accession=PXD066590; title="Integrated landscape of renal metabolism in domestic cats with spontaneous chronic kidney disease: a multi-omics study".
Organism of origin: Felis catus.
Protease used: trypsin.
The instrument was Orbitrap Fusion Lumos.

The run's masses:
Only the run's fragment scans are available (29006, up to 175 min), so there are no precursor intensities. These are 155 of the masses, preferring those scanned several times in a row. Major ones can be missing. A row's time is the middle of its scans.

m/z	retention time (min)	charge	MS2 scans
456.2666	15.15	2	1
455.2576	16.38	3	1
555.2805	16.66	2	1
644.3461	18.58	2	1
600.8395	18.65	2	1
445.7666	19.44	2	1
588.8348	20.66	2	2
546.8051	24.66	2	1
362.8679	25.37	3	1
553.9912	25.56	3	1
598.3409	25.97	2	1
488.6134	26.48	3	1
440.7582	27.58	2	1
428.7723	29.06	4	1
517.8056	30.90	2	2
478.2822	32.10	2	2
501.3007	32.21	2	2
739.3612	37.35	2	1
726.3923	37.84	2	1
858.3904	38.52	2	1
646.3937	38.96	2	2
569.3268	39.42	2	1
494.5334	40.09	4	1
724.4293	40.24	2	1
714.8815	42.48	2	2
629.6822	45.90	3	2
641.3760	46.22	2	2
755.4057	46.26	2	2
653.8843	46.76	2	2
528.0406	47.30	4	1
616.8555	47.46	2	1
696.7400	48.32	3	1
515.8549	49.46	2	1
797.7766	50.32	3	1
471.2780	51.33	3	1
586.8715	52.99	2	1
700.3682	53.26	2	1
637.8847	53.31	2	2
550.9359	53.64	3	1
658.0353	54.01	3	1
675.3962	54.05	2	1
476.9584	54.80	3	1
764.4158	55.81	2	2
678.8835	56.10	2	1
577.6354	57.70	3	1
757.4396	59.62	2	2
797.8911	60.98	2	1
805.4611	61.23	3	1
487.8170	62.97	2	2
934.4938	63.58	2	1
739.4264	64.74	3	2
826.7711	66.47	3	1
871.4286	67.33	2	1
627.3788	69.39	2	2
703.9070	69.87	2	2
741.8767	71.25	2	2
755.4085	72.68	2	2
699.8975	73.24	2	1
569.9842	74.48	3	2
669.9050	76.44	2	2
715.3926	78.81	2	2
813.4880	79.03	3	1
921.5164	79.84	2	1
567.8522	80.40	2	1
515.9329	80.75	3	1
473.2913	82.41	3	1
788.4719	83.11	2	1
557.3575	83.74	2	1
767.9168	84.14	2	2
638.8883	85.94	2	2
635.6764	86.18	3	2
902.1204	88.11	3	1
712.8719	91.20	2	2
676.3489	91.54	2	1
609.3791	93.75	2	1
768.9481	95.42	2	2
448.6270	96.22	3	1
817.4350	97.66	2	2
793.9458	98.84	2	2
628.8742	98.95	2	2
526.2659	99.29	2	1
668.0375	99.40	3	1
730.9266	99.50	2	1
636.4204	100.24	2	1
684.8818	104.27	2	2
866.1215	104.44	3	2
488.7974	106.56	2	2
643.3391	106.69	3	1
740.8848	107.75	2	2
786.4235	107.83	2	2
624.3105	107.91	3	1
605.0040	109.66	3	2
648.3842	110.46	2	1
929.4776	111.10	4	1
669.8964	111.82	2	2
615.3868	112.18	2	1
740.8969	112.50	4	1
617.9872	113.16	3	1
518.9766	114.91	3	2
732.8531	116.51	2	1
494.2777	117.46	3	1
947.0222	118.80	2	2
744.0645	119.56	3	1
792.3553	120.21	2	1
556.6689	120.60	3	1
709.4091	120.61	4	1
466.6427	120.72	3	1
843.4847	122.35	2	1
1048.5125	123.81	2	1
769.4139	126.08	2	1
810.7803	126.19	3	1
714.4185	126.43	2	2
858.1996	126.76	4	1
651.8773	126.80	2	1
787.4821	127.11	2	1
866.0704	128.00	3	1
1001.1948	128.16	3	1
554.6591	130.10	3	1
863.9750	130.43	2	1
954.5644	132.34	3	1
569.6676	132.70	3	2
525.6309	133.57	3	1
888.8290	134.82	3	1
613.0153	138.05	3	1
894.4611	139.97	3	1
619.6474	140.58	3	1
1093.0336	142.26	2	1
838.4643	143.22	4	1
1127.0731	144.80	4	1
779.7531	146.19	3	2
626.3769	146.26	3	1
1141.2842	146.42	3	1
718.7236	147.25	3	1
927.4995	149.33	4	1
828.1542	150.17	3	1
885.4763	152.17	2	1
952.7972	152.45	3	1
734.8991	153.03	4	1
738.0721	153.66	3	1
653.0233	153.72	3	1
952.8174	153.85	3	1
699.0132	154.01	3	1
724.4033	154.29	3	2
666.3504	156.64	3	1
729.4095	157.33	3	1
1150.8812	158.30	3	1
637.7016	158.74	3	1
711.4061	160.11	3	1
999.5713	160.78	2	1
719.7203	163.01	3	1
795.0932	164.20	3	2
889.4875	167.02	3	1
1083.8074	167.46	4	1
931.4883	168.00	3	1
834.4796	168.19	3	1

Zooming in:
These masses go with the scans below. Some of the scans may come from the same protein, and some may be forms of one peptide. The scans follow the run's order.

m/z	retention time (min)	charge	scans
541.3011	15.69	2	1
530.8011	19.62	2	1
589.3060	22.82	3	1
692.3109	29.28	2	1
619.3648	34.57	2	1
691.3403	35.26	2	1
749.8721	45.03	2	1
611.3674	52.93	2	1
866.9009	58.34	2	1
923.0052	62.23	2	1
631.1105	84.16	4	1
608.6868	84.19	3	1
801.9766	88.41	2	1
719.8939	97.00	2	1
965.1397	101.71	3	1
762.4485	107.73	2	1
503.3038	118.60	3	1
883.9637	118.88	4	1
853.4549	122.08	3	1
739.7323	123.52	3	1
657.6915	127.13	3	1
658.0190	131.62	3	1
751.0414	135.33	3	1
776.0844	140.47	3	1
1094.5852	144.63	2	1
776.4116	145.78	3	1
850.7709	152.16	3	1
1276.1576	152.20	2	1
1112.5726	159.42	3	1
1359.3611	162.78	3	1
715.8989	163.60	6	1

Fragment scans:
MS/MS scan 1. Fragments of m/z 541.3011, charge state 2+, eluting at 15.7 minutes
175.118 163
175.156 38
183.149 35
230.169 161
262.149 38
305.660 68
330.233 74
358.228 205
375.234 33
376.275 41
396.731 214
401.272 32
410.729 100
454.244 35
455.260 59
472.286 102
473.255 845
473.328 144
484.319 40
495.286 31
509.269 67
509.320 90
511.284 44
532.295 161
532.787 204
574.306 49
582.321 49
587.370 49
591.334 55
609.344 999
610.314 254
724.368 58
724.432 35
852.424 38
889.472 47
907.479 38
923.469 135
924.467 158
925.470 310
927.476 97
Fragment matches: 609.344: y5+, 473.255: b2+, 610.314: b3+, 358.228: b1+, 532.787: precursor-NH3++, 175.118: y1+, 532.295: precursor-H2O++, 230.169: whole tag, 472.286: y4+, 410.729: b5++, 330.233: a1+, 455.260: y4-NH3+, 724.368: y6+, 591.334: y5-H2O+, 582.321: a3+, 889.472: b6-H2O+, 262.149: y2+, 907.479: b6+, 454.244: b6++, 375.234: y3+
Shortlist:
1. [TMT6plex]-QDHPISR - firm

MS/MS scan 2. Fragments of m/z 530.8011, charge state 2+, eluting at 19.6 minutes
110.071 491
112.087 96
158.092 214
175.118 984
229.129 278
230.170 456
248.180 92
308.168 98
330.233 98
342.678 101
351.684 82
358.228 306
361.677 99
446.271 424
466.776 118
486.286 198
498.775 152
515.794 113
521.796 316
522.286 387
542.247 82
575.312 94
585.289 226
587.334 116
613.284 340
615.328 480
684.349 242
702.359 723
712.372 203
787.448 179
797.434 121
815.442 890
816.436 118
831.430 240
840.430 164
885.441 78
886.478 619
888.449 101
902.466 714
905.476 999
Fragment matches: 175.118: y1+, 815.442: b5+, 702.359: b4+, 886.478: b6+, 615.328: b3+, 230.170: whole tag, 446.271: y4+, 522.286: precursor-NH3++, 521.796: precursor-H2O++, 358.228: b1+, 229.129: y2-NH3+, 684.349: b4-H2O+, 158.092: y1-NH3+, 486.286: b2+, 787.448: a5+, 797.434: b5-H2O+, 587.334: a3+, 330.233: a1+, 112.087: immonium R-NH3, 575.312: y5+
Shortlist:
1. [TMT6plex]-QQESLAR - firm

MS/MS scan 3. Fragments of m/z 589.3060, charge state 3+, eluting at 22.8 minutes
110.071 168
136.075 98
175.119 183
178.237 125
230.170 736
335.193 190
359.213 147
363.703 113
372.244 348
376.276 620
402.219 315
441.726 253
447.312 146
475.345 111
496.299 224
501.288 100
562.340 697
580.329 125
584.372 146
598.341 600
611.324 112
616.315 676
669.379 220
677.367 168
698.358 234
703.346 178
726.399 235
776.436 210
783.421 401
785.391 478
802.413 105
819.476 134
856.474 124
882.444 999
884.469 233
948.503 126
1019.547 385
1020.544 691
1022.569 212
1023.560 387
Fragment matches: 882.444: y8+, 230.170: whole tag, 598.341: b4+, 785.391: y7+, 783.421: b7+, 372.244: b2+, 441.726: y8++, 726.399: b6+, 698.358: y6+, 884.469: b8+, 496.299: y4+, 669.379: b5+, 175.119: y1+, 110.071: immonium H, 580.329: b4-H2O+, 856.474: a8+, 611.324: y5+
Shortlist:
1. [TMT6plex]-AAPEAGGTPSSDAIHR - firm

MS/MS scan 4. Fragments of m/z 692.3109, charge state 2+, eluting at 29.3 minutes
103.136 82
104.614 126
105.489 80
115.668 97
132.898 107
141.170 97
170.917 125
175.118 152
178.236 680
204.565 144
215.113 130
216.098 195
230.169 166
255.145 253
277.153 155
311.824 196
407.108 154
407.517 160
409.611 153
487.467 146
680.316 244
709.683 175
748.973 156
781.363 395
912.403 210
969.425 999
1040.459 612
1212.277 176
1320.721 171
Fragment matches: no ion series assigned
Shortlist: not identified

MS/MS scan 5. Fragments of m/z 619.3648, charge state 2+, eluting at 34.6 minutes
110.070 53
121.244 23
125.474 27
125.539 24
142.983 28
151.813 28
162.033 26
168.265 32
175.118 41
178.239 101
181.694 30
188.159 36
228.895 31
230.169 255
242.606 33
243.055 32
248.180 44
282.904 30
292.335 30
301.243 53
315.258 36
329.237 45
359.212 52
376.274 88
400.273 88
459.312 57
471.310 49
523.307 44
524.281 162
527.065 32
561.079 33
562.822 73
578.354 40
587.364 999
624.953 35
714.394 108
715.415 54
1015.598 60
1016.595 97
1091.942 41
Fragment matches: 587.364: precursor-CH4SO++, 230.169: whole tag, 376.274: y1+, 400.273: b2+, 459.312: y2-CH4SO+, 715.415: b5+, 301.243: a1+, 329.237: b1+, 523.307: y2+
Shortlist:
1. [TMT6plex]-VAVTDM[Oxidation]K[TMT6plex] - good

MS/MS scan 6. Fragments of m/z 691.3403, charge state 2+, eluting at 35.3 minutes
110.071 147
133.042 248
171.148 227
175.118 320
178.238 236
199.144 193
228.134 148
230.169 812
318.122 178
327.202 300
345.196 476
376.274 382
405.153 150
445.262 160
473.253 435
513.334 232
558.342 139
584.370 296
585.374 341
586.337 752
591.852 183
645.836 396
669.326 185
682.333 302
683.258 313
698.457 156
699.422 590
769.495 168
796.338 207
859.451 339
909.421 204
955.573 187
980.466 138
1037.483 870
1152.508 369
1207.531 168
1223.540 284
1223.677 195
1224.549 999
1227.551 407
Fragment matches: 1037.483: y9+, 230.169: whole tag, 586.337: b4+, 699.422: b5+, 345.196: b1+, 473.253: b3+, 859.451: b6+, 175.118: y1+, 683.258: y5+, 682.333: precursor-H2O++, 133.042: immonium C(cam), 796.338: y6+, 909.421: y7+, 318.122: y2-NH3+, 445.262: a3+, 405.153: y3-NH3+, 558.342: a4+, 980.466: y8+
Shortlist:
1. [TMT6plex]-DGALIC[Carbamidomethyl]TSC[Carbamidomethyl]R - firm

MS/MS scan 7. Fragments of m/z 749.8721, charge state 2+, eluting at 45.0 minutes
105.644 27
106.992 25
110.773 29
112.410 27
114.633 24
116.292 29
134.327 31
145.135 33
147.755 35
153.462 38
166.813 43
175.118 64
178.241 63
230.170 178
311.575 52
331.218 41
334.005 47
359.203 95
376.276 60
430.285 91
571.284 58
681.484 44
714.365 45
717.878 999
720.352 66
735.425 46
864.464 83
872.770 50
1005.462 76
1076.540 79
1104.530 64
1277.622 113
Fragment matches: 717.878: precursor-CH4SO++, 230.170: whole tag, 359.203: y3-CH4SO+, 430.285: b2+, 864.464: b6+, 1076.540: b8+, 1005.462: y9-CH4SO+, 175.118: y1+, 1104.530: y10-CH4SO+, 571.284: y5-CH4SO+, 735.425: b5+, 331.218: b1+
Shortlist:
1. [TMT6plex]-TVFGTEPDM[Oxidation]TR - good

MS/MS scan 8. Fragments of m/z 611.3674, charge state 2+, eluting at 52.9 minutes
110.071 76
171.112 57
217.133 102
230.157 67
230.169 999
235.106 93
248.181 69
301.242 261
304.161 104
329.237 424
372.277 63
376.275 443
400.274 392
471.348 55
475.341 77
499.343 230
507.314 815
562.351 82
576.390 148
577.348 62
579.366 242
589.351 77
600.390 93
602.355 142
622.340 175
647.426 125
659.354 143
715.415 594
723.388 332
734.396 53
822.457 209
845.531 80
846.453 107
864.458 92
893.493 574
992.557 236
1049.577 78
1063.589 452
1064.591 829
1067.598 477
Relative to scan 5, the neutral mass is about 15.99 Da lighter. Shared peaks include that scan's b1+, b2+, b5+ and y1+. Moved by the same mass: scan 5's y2+ to 507.314.
Fragment matches: 230.169: whole tag, 507.314: y2+, 715.415: b5+, 893.493: y6+, 376.275: y1+, 329.237: b1+, 400.274: b2+, 723.388: y4+, 301.242: a1+, 499.343: b3+, 822.457: y5+, 622.340: y3+, 602.355: precursor-H2O++, 846.453: b6+, 600.390: b4+, 372.277: a2+, 171.112: internal AV, 471.348: a3+
Shortlist:
1. [TMT6plex]-VAVTDMK[TMT6plex] - firm

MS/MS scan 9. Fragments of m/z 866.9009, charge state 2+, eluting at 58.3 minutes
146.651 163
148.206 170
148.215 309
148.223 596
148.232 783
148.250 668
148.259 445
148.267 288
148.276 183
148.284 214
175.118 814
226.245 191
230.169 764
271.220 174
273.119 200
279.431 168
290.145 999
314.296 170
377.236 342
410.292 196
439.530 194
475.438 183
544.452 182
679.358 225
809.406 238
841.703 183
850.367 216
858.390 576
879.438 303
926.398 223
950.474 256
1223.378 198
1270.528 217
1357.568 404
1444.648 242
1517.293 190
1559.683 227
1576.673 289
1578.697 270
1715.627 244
Fragment matches: 290.145: y2+, 175.118: y1+, 230.169: whole tag, 858.390: precursor-NH3++, 377.236: b1+, 879.438: b6+, 950.474: b7+, 679.358: b4+, 273.119: y2-NH3+
Shortlist:
1. [TMT6plex]-FSSQEAASSFGDDR - good

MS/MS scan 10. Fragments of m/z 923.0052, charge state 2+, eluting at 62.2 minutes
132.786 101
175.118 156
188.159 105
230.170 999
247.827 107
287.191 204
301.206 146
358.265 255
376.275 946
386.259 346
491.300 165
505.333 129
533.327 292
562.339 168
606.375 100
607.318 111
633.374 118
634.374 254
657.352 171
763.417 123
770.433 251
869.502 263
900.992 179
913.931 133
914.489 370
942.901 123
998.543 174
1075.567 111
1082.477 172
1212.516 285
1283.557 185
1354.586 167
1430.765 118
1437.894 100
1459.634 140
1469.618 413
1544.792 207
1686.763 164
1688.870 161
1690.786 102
Fragment matches: 230.170: whole tag, 914.489: precursor-NH3++, 869.502: b8+, 770.433: b7+, 1544.792: y16+, 998.543: b9+, 657.352: b6+, 175.118: y1+, 301.206: b1+, 1430.765: y15+, 1075.567: y10+
Shortlist:
1. [TMT6plex]-ANGGGALVENTTVGISR - good

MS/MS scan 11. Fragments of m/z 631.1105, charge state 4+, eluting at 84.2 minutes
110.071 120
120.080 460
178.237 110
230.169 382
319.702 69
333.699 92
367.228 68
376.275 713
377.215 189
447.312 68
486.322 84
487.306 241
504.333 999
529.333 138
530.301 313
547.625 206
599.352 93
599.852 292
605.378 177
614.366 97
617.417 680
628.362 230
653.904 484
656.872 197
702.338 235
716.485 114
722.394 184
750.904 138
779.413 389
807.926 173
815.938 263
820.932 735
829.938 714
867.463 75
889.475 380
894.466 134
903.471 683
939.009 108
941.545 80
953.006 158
Fragment matches: 504.333: y2+, 820.932: b12-H2O++, 829.938: b12++, 376.275: y1+, 903.471: b13++, 617.417: y3+, 120.080: immonium F, 779.413: b11++, 230.169: whole tag, 487.306: y2-NH3+, 702.338: b4+, 628.362: b7++, 656.872: b8++, 722.394: b9++, 953.006: b14++, 750.904: b10++, 894.466: b13-H2O++, 110.071: immonium H, 716.485: y4+, 486.322: y2-H2O+, 367.228: b1+
Shortlist:
1. [TMT6plex]-HYGDK[TMT6plex]PVGMGGTFVIQK[TMT6plex] - firm

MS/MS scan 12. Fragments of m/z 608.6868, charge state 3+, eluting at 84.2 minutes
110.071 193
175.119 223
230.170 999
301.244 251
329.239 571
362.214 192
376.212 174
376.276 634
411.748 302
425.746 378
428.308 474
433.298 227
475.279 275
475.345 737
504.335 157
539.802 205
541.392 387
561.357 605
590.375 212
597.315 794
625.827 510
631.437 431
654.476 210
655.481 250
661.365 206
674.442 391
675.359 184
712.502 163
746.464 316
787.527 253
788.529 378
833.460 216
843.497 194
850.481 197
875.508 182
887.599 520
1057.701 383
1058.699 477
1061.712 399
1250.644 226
Fragment matches: 230.170: whole tag, 597.315: b8++, 475.345: y2+, 376.276: y1+, 625.827: b9++, 631.437: y4+, 425.746: b5++, 746.464: y5+, 475.279: b6++, 1250.644: b9+, 833.460: b5-NH3+, 539.802: b7++, 850.481: b5+, 675.359: b10++, 875.508: y6+, 376.212: b4++
Shortlist:
1. [TMT6plex]-RFSMVVEDGVVK[TMT6plex] - firm

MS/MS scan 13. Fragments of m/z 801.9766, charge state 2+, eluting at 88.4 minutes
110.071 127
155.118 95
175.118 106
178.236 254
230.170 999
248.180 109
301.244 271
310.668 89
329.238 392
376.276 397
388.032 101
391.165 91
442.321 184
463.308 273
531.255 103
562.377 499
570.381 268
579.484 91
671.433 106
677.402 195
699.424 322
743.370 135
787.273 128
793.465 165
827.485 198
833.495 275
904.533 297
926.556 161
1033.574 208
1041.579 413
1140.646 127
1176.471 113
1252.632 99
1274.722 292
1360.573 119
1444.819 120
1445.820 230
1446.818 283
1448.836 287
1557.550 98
Fragment matches: 230.170: whole tag, 562.377: y3+, 1041.579: b8+, 376.276: y1+, 329.238: b1+, 699.424: b4+, 904.533: y7+, 1274.722: y10+, 833.495: y6+, 463.308: y2+, 301.244: a1+, 570.381: b3+, 1033.574: y8+, 827.485: b6+, 677.402: y4+, 442.321: b2+, 793.465: precursor-NH3++, 926.556: b7+, 1140.646: b9+, 671.433: a4+
Shortlist:
1. [TMT6plex]-VLQEAGVDVSK[TMT6plex] - firm

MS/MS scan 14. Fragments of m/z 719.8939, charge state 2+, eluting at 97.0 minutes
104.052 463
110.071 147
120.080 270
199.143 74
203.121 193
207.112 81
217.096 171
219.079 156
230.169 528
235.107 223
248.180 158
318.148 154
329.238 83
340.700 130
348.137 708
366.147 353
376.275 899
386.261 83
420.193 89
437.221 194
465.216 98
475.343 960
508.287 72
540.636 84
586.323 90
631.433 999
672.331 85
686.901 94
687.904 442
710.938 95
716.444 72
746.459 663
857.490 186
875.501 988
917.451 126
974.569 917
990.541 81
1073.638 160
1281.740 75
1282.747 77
Compared with scan 12, this peptide measures about 385.27 Da lighter. Recurring here: that scan's y1+, y2+, y4+, y5+ and y6+. Moved by the same mass: that scan's b5+ to 465.216 (b4+ here).
Fragment matches: 631.433: y4+, 875.501: y6+, 475.343: y2+, 974.569: y7+, 376.275: y1+, 348.137: b3-H2O+, 746.459: y5+, 230.169: whole tag, 104.052: immonium M, 366.147: b3+, 120.080: immonium F, 235.107: b2+, 437.221: a4+, 857.490: y6-H2O+, 217.096: b2-H2O+, 1073.638: y8+, 219.079: internal SM, 318.148: internal SMV, 465.216: b4+, 207.112: a2+, 199.143: internal VV
Shortlist:
1. FSMVVEDGVVK[TMT6plex] - firm

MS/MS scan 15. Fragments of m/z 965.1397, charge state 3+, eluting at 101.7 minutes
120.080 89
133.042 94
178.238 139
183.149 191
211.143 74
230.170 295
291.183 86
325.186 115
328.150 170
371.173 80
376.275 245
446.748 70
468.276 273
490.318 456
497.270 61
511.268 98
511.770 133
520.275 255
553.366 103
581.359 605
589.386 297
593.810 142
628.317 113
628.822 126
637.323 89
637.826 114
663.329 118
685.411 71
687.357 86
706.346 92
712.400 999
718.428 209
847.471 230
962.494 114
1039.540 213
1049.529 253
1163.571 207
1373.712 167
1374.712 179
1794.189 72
Fragment matches: 712.400: b4+, 581.359: b3+, 490.318: y2+, 589.386: y3+, 230.170: whole tag, 468.276: b2+, 520.275: b7++, 1049.529: y7+, 376.275: y1+, 847.471: y5+, 1039.540: b7+, 718.428: y4+, 1163.571: y8+, 183.149: internal PL-CO, 1374.712: y10+ isotope, 328.150: internal PTE, 1373.712: y10+, 593.810: b8++, 628.822: b9-H2O++ isotope, 325.186: internal PLN, 962.494: y6+, 637.826: b9++ isotope, 628.317: b9-H2O++, 553.366: a3+, 511.268: b7-H2O++, 133.042: immonium C(cam), 120.080: immonium F, 637.323: b9++, 291.183: b3++, 687.357: y10++, 371.173: internal C[Carbamidomethyl]PL, 211.143: internal PL, 446.748: b6-H2O++
Shortlist:
1. [TMT6plex]-THIMPTEFSSC[Carbamidomethyl]PLNSDEEVNK[TMT6plex] - firm

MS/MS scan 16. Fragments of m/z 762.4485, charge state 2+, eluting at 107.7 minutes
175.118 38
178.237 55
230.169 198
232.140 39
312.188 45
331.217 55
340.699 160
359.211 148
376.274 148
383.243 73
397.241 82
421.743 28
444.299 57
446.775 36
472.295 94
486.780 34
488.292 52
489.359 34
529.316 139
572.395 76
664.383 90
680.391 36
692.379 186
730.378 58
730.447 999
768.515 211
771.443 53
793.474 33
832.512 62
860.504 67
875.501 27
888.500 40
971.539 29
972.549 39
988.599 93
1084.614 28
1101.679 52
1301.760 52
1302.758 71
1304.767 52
Fragment matches: 730.447: precursor-CH4SO++, 768.515: y5-CH4SO+, 230.169: whole tag, 692.379: b4+, 376.274: y1+, 359.211: b1+, 529.316: b3+, 472.295: b2+, 988.599: y7-CH4SO+, 664.383: a4+, 572.395: y3-CH4SO+, 860.504: a6+, 832.512: y5+, 444.299: a2+, 331.217: a1+, 1101.679: y8-CH4SO+, 888.500: b6+, 489.359: y2+, 971.539: b7-CH4SO+, 1084.614: b8-CH4SO+
Shortlist:
1. [TMT6plex]-EIGYPVM[Oxidation]IK[TMT6plex] - firm

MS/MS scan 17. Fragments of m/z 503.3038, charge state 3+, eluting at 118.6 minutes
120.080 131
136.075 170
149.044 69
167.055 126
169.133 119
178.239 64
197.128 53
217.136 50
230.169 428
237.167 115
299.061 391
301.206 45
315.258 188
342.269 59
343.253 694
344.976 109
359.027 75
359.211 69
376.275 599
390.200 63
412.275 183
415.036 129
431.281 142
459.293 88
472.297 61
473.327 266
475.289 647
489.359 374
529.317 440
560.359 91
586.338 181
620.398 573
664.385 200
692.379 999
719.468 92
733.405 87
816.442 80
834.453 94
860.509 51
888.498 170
Against scan 16, the neutral mass is about 15.99 Da lighter. Recurring here: scan 16's b1+, b2+, b3+, b4+, b6+, y1+ and y2+.
Fragment matches: 692.379: b4+, 376.275: y1+, 620.398: y3+, 529.317: b3+, 230.169: whole tag, 489.359: y2+, 664.385: a4+, 136.075: immonium Y, 888.498: b6+, 169.133: internal PV-CO, 719.468: y4+, 359.211: b1+, 472.297: b2+, 197.128: internal PV, 860.509: a6+
Shortlist:
1. [TMT6plex]-EIGYPVMIK[TMT6plex] - firm
Likely interfering peptide: [TMT6plex]-QLDFTLSPK[TMT6plex] (3+), giving 473.327: y2+, 560.359: y3+, 586.338: b3+, 733.405: b4+, 834.453: b5+

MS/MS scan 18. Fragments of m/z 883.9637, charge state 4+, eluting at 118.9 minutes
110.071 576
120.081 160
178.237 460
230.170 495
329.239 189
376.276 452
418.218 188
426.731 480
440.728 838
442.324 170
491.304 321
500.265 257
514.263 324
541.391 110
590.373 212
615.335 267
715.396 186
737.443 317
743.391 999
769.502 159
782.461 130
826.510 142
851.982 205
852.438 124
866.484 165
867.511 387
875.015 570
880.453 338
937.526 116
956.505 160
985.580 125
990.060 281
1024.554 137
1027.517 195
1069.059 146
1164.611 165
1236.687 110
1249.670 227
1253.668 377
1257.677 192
Fragment matches: 743.391: b4+, 440.728: b5++, 110.071: immonium H, 230.170: whole tag, 376.276: y1+, 1253.668: y19++, 880.453: b5+, 514.263: b6++, 491.304: y2+, 737.443: y4+, 990.060: y14++, 615.335: b3+, 1249.670: y10+, 590.373: y3+, 1027.517: b6+, 715.396: a4+, 866.484: y5+, 120.081: immonium F, 956.505: b12++, 1069.059: b14++, 1024.554: y7+, 937.526: y6+
Shortlist:
1. [TMT6plex]-QEQQHFPSLDDK[TMT6plex]PQFPGASAEFVDK[TMT6plex] - firm

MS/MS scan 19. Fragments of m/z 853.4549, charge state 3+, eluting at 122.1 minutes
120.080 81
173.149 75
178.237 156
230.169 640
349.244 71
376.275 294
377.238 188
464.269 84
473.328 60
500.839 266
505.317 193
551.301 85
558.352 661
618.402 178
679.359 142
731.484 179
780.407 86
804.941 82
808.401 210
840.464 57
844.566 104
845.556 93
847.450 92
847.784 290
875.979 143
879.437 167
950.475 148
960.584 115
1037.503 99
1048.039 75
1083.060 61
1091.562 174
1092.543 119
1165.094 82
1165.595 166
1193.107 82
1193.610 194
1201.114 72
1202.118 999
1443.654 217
Relative to scan 9, the neutral mass is about 825.56 Da heavier. Recurring here: that scan's b1+, b4+, b6+ and b7+.
Fragment matches: 558.352: y7++, 230.169: whole tag, 376.275: y1+, 847.784: precursor-NH3+++, 500.839: y6++, 1443.654: b12+, 808.401: b5+, 505.317: y2+, 377.238: b1+, 731.484: y4+, 618.402: y3+, 1091.562: y18++, 879.437: b6+, 950.475: b7+, 875.979: y14++, 679.359: b4+, 844.566: y5+, 1037.503: b8+, 847.450: precursor-H2O+++, 780.407: a5+, 551.301: b3+, 464.269: b2+, 804.941: y12++, 120.080: immonium F, 1048.039: y17++, 349.244: a1+, 840.464: y13++
Shortlist:
1. [TMT6plex]-FSSQEAASSFGDDRLLIEK[TMT6plex] - firm

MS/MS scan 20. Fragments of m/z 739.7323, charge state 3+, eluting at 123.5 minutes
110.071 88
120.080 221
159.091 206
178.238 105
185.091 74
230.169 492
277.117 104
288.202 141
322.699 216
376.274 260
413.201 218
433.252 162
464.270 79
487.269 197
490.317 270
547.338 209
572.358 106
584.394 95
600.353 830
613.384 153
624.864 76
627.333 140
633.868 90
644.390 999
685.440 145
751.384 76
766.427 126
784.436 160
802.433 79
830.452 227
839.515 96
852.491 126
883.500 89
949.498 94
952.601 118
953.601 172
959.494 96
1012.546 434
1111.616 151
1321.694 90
Fragment matches: 644.390: y4+, 600.353: b4+, 230.169: whole tag, 1012.546: b8+, 490.317: y2+, 376.274: y1+, 830.452: y6+, 120.080: immonium F, 413.201: internal PSVE, 322.699: y4++, 547.338: y3+, 487.269: b3+, 784.436: b6+, 1111.616: b9+, 766.427: b6-H2O+, 572.358: a4+, 277.117: internal FE, 959.494: y7+, 883.500: b7+, 185.091: internal PS
Shortlist:
1. [TMT6plex]-GEAIPSVEVFEGEPGNK[TMT6plex] - firm

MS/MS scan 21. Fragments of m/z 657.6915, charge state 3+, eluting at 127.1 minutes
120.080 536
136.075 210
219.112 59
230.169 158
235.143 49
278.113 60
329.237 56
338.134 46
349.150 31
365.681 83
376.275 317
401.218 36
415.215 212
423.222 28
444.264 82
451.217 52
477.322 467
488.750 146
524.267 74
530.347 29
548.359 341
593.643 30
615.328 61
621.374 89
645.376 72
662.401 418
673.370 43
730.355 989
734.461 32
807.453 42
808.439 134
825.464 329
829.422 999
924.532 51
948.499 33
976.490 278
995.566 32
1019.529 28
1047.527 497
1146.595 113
Fragment matches: 829.422: b6+, 730.355: b5+, 120.080: immonium F, 1047.527: b8+, 477.322: y2+, 662.401: y4+, 548.359: y3+, 825.464: y5+, 376.275: y1+, 976.490: b7+, 136.075: immonium Y, 230.169: whole tag, 808.439: y5-NH3+, 1146.595: b9+, 444.264: b2+, 645.376: y4-NH3+, 615.328: b4+, 278.113: internal YN, 219.112: internal FA, 329.237: b1+, 924.532: y6+, 807.453: y5-H2O+, 948.499: a7+, 995.566: y7+, 349.150: internal YNA, 530.347: y3-H2O+, 1019.529: a8+
Shortlist:
1. [TMT6plex]-VDGNDVFAVYNATK[TMT6plex] - firm

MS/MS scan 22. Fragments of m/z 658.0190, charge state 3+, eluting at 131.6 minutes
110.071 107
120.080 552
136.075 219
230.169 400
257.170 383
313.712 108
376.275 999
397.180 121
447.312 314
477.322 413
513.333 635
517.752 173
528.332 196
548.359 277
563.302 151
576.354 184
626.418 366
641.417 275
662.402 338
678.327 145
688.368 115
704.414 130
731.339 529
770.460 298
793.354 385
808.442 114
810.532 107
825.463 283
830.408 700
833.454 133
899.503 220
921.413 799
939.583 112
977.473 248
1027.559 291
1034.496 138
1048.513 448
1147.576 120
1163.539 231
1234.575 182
Relative to scan 21, the neutral mass is about 0.98 Da heavier. Shared peaks include scan 21's y1+, y2+, y3+, y4+ and y5+. Shifted by that mass: that scan's b5+ to 731.339, b6+ to 830.408, b7+ to 977.473, b8+ to 1048.513, b9+ to 1147.576.
Fragment matches: 376.275: y1+, 830.408: b6+, 120.080: immonium F, 731.339: b5+, 1048.513: b8+, 477.322: y2+, 230.169: whole tag, 662.402: y4+, 825.463: y5+, 548.359: y3+, 977.473: b7+, 136.075: immonium Y, 1147.576: b9+, 808.442: y5-NH3+
Shortlist:
1. [TMT6plex]-VDGN[Deamidated]DVFAVYNATK[TMT6plex] - good

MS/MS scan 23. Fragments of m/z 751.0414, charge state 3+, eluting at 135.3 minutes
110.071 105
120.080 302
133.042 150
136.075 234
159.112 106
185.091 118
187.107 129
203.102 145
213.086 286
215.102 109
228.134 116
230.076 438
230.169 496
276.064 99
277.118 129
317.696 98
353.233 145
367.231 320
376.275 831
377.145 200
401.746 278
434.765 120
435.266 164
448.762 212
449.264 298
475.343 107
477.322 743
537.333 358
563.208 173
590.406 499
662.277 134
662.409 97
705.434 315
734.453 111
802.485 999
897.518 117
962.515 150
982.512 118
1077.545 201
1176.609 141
Fragment matches: 802.485: y5+, 376.275: y1+, 477.322: y2+, 590.406: y3+, 230.169: whole tag, 230.076: b2+, 705.434: y4+, 120.080: immonium F, 213.086: internal PD, 401.746: y5++, 1077.545: y7+, 377.145: b3+, 563.208: b5+, 133.042: immonium C(cam), 962.515: y6+, 1176.609: y8+, 662.277: b6+, 187.107: internal VS, 185.091: internal PD-CO, 228.134: internal VQ, 215.102: internal DV, 159.112: internal VS-CO, 276.064: internal DC[Carbamidomethyl]
Shortlist:
1. DNFADVQVSVVDC[Carbamidomethyl]PDLTK[TMT6plex] - firm

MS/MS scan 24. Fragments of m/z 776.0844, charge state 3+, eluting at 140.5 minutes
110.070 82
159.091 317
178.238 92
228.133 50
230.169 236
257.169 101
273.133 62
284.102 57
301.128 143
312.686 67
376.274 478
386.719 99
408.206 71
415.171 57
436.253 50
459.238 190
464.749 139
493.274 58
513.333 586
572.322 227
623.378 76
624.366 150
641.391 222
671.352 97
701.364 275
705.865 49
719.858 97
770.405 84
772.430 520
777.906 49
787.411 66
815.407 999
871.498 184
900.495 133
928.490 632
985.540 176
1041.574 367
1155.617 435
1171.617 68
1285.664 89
Fragment matches: 815.407: b5+, 928.490: b6+, 513.333: y2+, 772.430: y4+, 376.274: y1+, 1155.617: b8+, 1041.574: b7+, 159.091: immonium W, 701.364: b4+, 230.169: whole tag, 572.322: b3+, 641.391: y3+, 459.238: b2+, 871.498: y5+, 985.540: y6+, 624.366: y3-NH3+, 301.128: internal NW, 900.495: a6+, 257.169: y2++, 386.719: y4++, 1285.664: y8+, 770.405: precursor-NH3+++, 110.070: immonium H, 623.378: y3-H2O+, 1171.617: y7+, 312.686: y3-NH3++, 787.411: a5+, 273.133: internal NW-CO, 493.274: y6++, 415.171: internal NWN, 436.253: y5++, 228.133: internal NI
Shortlist:
1. [TMT6plex]-NDIENILNWNVMQHK[TMT6plex] - firm

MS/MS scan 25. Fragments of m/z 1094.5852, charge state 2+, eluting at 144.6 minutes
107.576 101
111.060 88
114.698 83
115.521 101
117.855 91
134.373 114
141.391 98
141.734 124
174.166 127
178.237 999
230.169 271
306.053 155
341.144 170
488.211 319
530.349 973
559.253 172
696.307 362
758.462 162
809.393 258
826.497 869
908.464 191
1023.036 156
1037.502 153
Fragment matches: 530.349: y3+, 826.497: y6+, 696.307: b6+, 488.211: b4+, 230.169: whole tag, 809.393: b7+, 908.464: b8+, 559.253: b5+, 341.144: b3+, 1037.502: b9+
Shortlist:
1. [Acetyl]-SNPFAHLVEPLDPAQPGK[TMT6plex] - firm

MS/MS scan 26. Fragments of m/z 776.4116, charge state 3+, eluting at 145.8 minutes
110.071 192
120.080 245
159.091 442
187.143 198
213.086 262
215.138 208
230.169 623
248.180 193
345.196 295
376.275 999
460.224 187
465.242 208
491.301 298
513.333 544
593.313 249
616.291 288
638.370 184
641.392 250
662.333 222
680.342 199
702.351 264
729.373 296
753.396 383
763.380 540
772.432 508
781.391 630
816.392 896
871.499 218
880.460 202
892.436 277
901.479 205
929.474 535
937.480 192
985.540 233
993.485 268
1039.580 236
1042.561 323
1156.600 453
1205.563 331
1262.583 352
Against scan 24, the neutral mass is about 0.98 Da heavier. Recurring here: scan 24's y1+, y2+, y3+, y4+, y5+ and y6+. Moved by the same mass: that scan's b2+ to 460.224, b4+ to 702.351, b5+ to 816.392, b6+ to 929.474, b7+ to 1042.561.
Fragment matches: 376.275: y1+, 816.392: b5+, 230.169: whole tag, 513.333: y2+, 929.474: b6+, 772.432: y4+, 1156.600: b8+, 159.091: immonium W, 1042.561: b7+, 345.196: b1+, 702.351: b4+, 641.392: y3+, 985.540: y6+, 871.499: y5+, 901.479: a6+, 110.071: immonium H, 460.224: b2+
Shortlist:
1. [TMT6plex]-N[Deamidated]DIENILNWNVMQHK[TMT6plex] - firm

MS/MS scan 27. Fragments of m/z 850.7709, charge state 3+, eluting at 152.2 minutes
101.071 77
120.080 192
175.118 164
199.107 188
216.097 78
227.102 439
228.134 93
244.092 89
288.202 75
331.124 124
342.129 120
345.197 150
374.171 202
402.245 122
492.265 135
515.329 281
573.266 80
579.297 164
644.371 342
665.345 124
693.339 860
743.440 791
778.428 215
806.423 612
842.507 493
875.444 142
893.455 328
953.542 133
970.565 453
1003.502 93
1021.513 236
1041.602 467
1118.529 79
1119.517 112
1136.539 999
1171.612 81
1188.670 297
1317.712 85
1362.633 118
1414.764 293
Fragment matches: 1136.539: b8+, 693.339: b4+, 743.440: y6+, 806.423: b5+, 842.507: y7+, 1041.602: y9+, 970.565: y8+, 227.102: internal PE, 644.371: y5+, 893.455: b6+, 1188.670: y10+, 1414.764: y12+, 515.329: y4+, 1021.513: b7+, 778.428: a5+, 374.171: internal PEF, 120.080: immonium F, 199.107: internal PE-CO, 579.297: b3+, 175.118: y1+, 345.197: b1+, 875.444: b6-H2O+, 492.265: b2+, 953.542: y8-NH3+, 665.345: a4+, 331.124: internal SQD, 402.245: y3+, 342.129: internal DPE, 1362.633: b10+, 1119.517: b8-NH3+, 1003.502: b7-H2O+, 228.134: internal NL, 244.092: internal QD, 1317.712: y11+, 573.266: internal PEFAQ, 1118.529: b8-H2O+, 216.097: internal SQ, 101.071: immonium Q, 288.202: y2+
Shortlist:
1. [TMT6plex]-DFSNLSQDPEFAQVVELNLR - firm

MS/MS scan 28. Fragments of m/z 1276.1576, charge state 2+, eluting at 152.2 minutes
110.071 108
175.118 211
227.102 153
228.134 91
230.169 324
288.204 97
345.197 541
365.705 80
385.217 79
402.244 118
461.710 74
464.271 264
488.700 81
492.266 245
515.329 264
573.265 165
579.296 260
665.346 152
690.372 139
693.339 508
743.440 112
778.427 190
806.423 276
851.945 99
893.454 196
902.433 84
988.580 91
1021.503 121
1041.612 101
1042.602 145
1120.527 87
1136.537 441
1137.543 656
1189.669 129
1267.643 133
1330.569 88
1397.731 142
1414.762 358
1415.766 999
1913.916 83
Fragment matches: 1415.766: y12+ isotope, 1137.543: b8+ isotope, 345.197: b1+, 693.339: b4+, 1136.537: b8+, 1414.762: y12+, 230.169: whole tag, 806.423: b5+, 464.271: a2+, 515.329: y4+, 579.296: b3+, 492.266: b2+, 175.118: y1+, 893.454: b6+, 778.427: a5+, 573.265: internal PEFAQ, 227.102: internal PE, 665.346: a4+, 1397.731: y12-NH3+, 1021.503: b7+, 402.244: y3+, 743.440: y6+, 1041.612: y9+, 288.204: y2+, 228.134: internal NL, 385.217: y3-NH3+
Shortlist:
1. [TMT6plex]-DFSNLSQDPEFAQVVELNLR picked at isotope +1 - firm

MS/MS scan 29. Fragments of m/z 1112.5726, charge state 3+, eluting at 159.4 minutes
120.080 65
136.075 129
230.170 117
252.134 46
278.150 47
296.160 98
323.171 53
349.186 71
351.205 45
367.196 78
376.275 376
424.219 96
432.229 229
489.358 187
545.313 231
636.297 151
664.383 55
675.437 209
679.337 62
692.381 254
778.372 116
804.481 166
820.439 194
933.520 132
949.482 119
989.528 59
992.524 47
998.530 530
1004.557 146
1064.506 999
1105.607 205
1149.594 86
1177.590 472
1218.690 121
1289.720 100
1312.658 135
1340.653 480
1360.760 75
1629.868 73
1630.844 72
Fragment matches: 1064.506: b7+, 998.530: y17++, 1340.653: b9+, 1177.590: b8+, 376.275: y1+, 692.381: b4+, 545.313: b3+, 432.229: b2+, 675.437: y3+, 1105.607: y7+, 820.439: b5+, 489.358: y2+, 804.481: y4+, 1004.557: y6+, 1312.658: a9+, 933.520: y5+, 136.075: immonium Y, 1218.690: y8+, 949.482: b6+, 230.170: whole tag, 1289.720: y9+, 296.160: internal PPT, 424.219: internal PPTAG, 1149.594: a8+, 367.196: internal PPTA, 1360.760: y10+, 1629.868: y13+, 120.080: immonium F, 989.528: y17-H2O++, 664.383: a4+, 278.150: internal PPT-H2O
Shortlist:
1. [TMT6plex]-SDLFQEDLYPPTAGPDAALTAEEWLK[TMT6plex] - firm

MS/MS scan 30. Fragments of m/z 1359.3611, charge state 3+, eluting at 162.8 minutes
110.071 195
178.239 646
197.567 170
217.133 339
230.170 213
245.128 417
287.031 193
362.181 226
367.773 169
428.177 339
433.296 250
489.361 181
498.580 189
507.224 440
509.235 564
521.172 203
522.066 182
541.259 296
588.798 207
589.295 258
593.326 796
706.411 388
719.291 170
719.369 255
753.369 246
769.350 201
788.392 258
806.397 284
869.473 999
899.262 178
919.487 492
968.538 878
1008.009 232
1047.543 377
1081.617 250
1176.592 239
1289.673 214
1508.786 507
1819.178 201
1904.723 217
Fragment matches: 869.473: y5+, 968.538: y6+, 593.326: y3+, 509.235: b4+, 1508.786: y11+, 919.487: b8+, 507.224: internal PFFD, 245.128: internal PF, 706.411: y4+, 1047.543: b9+, 217.133: internal PF-CO, 428.177: internal PDTN, 541.259: internal PDTNI, 806.397: b7+, 589.295: b10++ isotope, 788.392: b7-H2O+, 719.369: b6+, 433.296: y2+, 1081.617: y7+, 753.369: b13++, 1176.592: b10+, 1008.009: y15++, 362.181: b3-H2O+, 1289.673: b11+, 230.170: whole tag, 588.798: b10++, 110.071: immonium H
Shortlist:
1. HLEEPLSLQELDTSSGVLLPFFDPDTNIVYLC[Carbamidomethyl]GK[TMT6plex] - good

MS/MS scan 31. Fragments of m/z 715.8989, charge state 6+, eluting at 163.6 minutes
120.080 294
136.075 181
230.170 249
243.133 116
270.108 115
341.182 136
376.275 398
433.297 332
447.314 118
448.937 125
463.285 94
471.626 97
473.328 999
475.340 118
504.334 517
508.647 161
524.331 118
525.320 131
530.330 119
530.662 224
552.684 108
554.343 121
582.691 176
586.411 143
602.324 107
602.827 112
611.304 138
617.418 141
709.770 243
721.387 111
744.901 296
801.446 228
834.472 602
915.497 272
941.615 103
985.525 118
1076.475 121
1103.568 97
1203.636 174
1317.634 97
Fragment matches: 504.334: y3+, 376.275: y1+, 433.297: y2+, 744.901: b12++, 120.080: immonium F, 915.497: b15++, 230.170: whole tag, 801.446: b13++, 136.075: immonium Y, 617.418: y4+
Shortlist:
1. [TMT6plex]-QAPQTIHLPSGEILDVFDAAEQYQQAGLPLIVLAGK[TMT6plex] picked at isotope +1 - tentative

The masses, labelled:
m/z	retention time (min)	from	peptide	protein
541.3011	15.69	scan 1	[TMT6plex]-QDHPISR	TMEM91
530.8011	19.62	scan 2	[TMT6plex]-QQESLAR	TMEM91
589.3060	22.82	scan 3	[TMT6plex]-AAPEAGGTPSSDAIHR	CORO1A
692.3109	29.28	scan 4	not assigned	-
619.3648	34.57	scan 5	[TMT6plex]-VAVTDM[Oxidation]K[TMT6plex]	ACO1
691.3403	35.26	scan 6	[TMT6plex]-DGALIC[Carbamidomethyl]TSC[Carbamidomethyl]R	CORO1A
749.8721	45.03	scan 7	[TMT6plex]-TVFGTEPDM[Oxidation]TR	CNDP1
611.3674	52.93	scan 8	[TMT6plex]-VAVTDMK[TMT6plex]	ACO1
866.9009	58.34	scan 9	[TMT6plex]-FSSQEAASSFGDDR	PCCA
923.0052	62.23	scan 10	[TMT6plex]-ANGGGALVENTTVGISR	PTER
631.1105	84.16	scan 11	[TMT6plex]-HYGDK[TMT6plex]PVGMGGTFVIQK[TMT6plex]	CD1H11orf54
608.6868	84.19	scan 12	[TMT6plex]-RFSMVVEDGVVK[TMT6plex]	Peroxiredoxin-5 (A0ABI7YRC6)
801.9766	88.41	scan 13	[TMT6plex]-VLQEAGVDVSK[TMT6plex]	PTER
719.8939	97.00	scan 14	FSMVVEDGVVK[TMT6plex]	Peroxiredoxin-5 (A0ABI7YRC6)
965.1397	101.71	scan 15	[TMT6plex]-THIMPTEFSSC[Carbamidomethyl]PLNSDEEVNK[TMT6plex]	CD1H11orf54
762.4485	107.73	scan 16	[TMT6plex]-EIGYPVM[Oxidation]IK[TMT6plex]	PCCA
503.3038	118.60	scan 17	[TMT6plex]-EIGYPVMIK[TMT6plex]	PCCA
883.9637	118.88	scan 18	[TMT6plex]-QEQQHFPSLDDK[TMT6plex]PQFPGASAEFVDK[TMT6plex]	TMEM91
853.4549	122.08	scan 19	[TMT6plex]-FSSQEAASSFGDDRLLIEK[TMT6plex]	PCCA
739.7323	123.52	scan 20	[TMT6plex]-GEAIPSVEVFEGEPGNK[TMT6plex]	Peroxiredoxin-5 (A0ABI7YRC6)
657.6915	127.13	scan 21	[TMT6plex]-VDGNDVFAVYNATK[TMT6plex]	TMEM91
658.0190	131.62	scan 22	[TMT6plex]-VDGN[Deamidated]DVFAVYNATK[TMT6plex]	TMEM91
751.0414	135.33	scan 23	DNFADVQVSVVDC[Carbamidomethyl]PDLTK[TMT6plex]	CD1H11orf54
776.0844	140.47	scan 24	[TMT6plex]-NDIENILNWNVMQHK[TMT6plex]	ACO1
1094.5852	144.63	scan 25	[Acetyl]-SNPFAHLVEPLDPAQPGK[TMT6plex]	ACO1
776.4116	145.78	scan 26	[TMT6plex]-N[Deamidated]DIENILNWNVMQHK[TMT6plex]	ACO1
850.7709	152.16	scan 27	[TMT6plex]-DFSNLSQDPEFAQVVELNLR	ACO1
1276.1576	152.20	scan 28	[TMT6plex]-DFSNLSQDPEFAQVVELNLR picked at isotope +1	ACO1
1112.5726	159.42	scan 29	[TMT6plex]-SDLFQEDLYPPTAGPDAALTAEEWLK[TMT6plex]	CORO1A
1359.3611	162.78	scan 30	HLEEPLSLQELDTSSGVLLPFFDPDTNIVYLC[Carbamidomethyl]GK[TMT6plex]	CORO1A
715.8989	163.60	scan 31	[TMT6plex]-QAPQTIHLPSGEILDVFDAAEQYQQAGLPLIVLAGK[TMT6plex] picked at isotope +1 (uncertain)	ACO1, if the peptide is right

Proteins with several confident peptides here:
- Scans 1, 2, 18, 21 and 22: 4 peptides of 2-oxoisovalerate dehydrogenase subunit alpha (TMEM91, A0ABI7XAC1). These scans cover residues 139-163, 397-410, 456-462 and 522-528 of its 544 residues.
- Scans 3, 6, 29 and 30: 4 peptides of Coronin (CORO1A, A0ABI7ZW80). These scans cover residues 200-209, 267-300, 369-394 and 430-445 of its 474 residues.
- Scans 5, 8, 24, 25, 26, 27 and 28: 4 peptides of Iron-responsive element-binding protein 1 (ACO1, A0ABI7X6T6). These scans cover residues 2-19, 58-72, 345-364 and 380-386 of its 922 residues. Scan 31 may belong here too.
- Scans 9, 16, 17 and 19: 3 peptides of Propionyl-CoA carboxylase alpha chain, mitochondrial (PCCA, A0ABI7WMA6). These scans cover residues 215-223 and 248-266 of its 734 residues.
- Scans 10 and 13: 2 peptides of N-acetyltaurine hydrolase (PTER, A0ABI7YS32). These scans cover residues 104-120 and 230-240 of its 364 residues.
- Scans 11, 15 and 23: 3 peptides of Chromosome 11 open reading frame 54 (CD1H11orf54, A0ABI7XIT2). These scans cover residues 9-26, 178-194 and 199-219 of its 298 residues.
- Scans 12, 14 and 20: 3 peptides of Peroxiredoxin-5 (A0ABI7YRC6). These scans cover residues 5-21 and 126-137 of its 160 residues.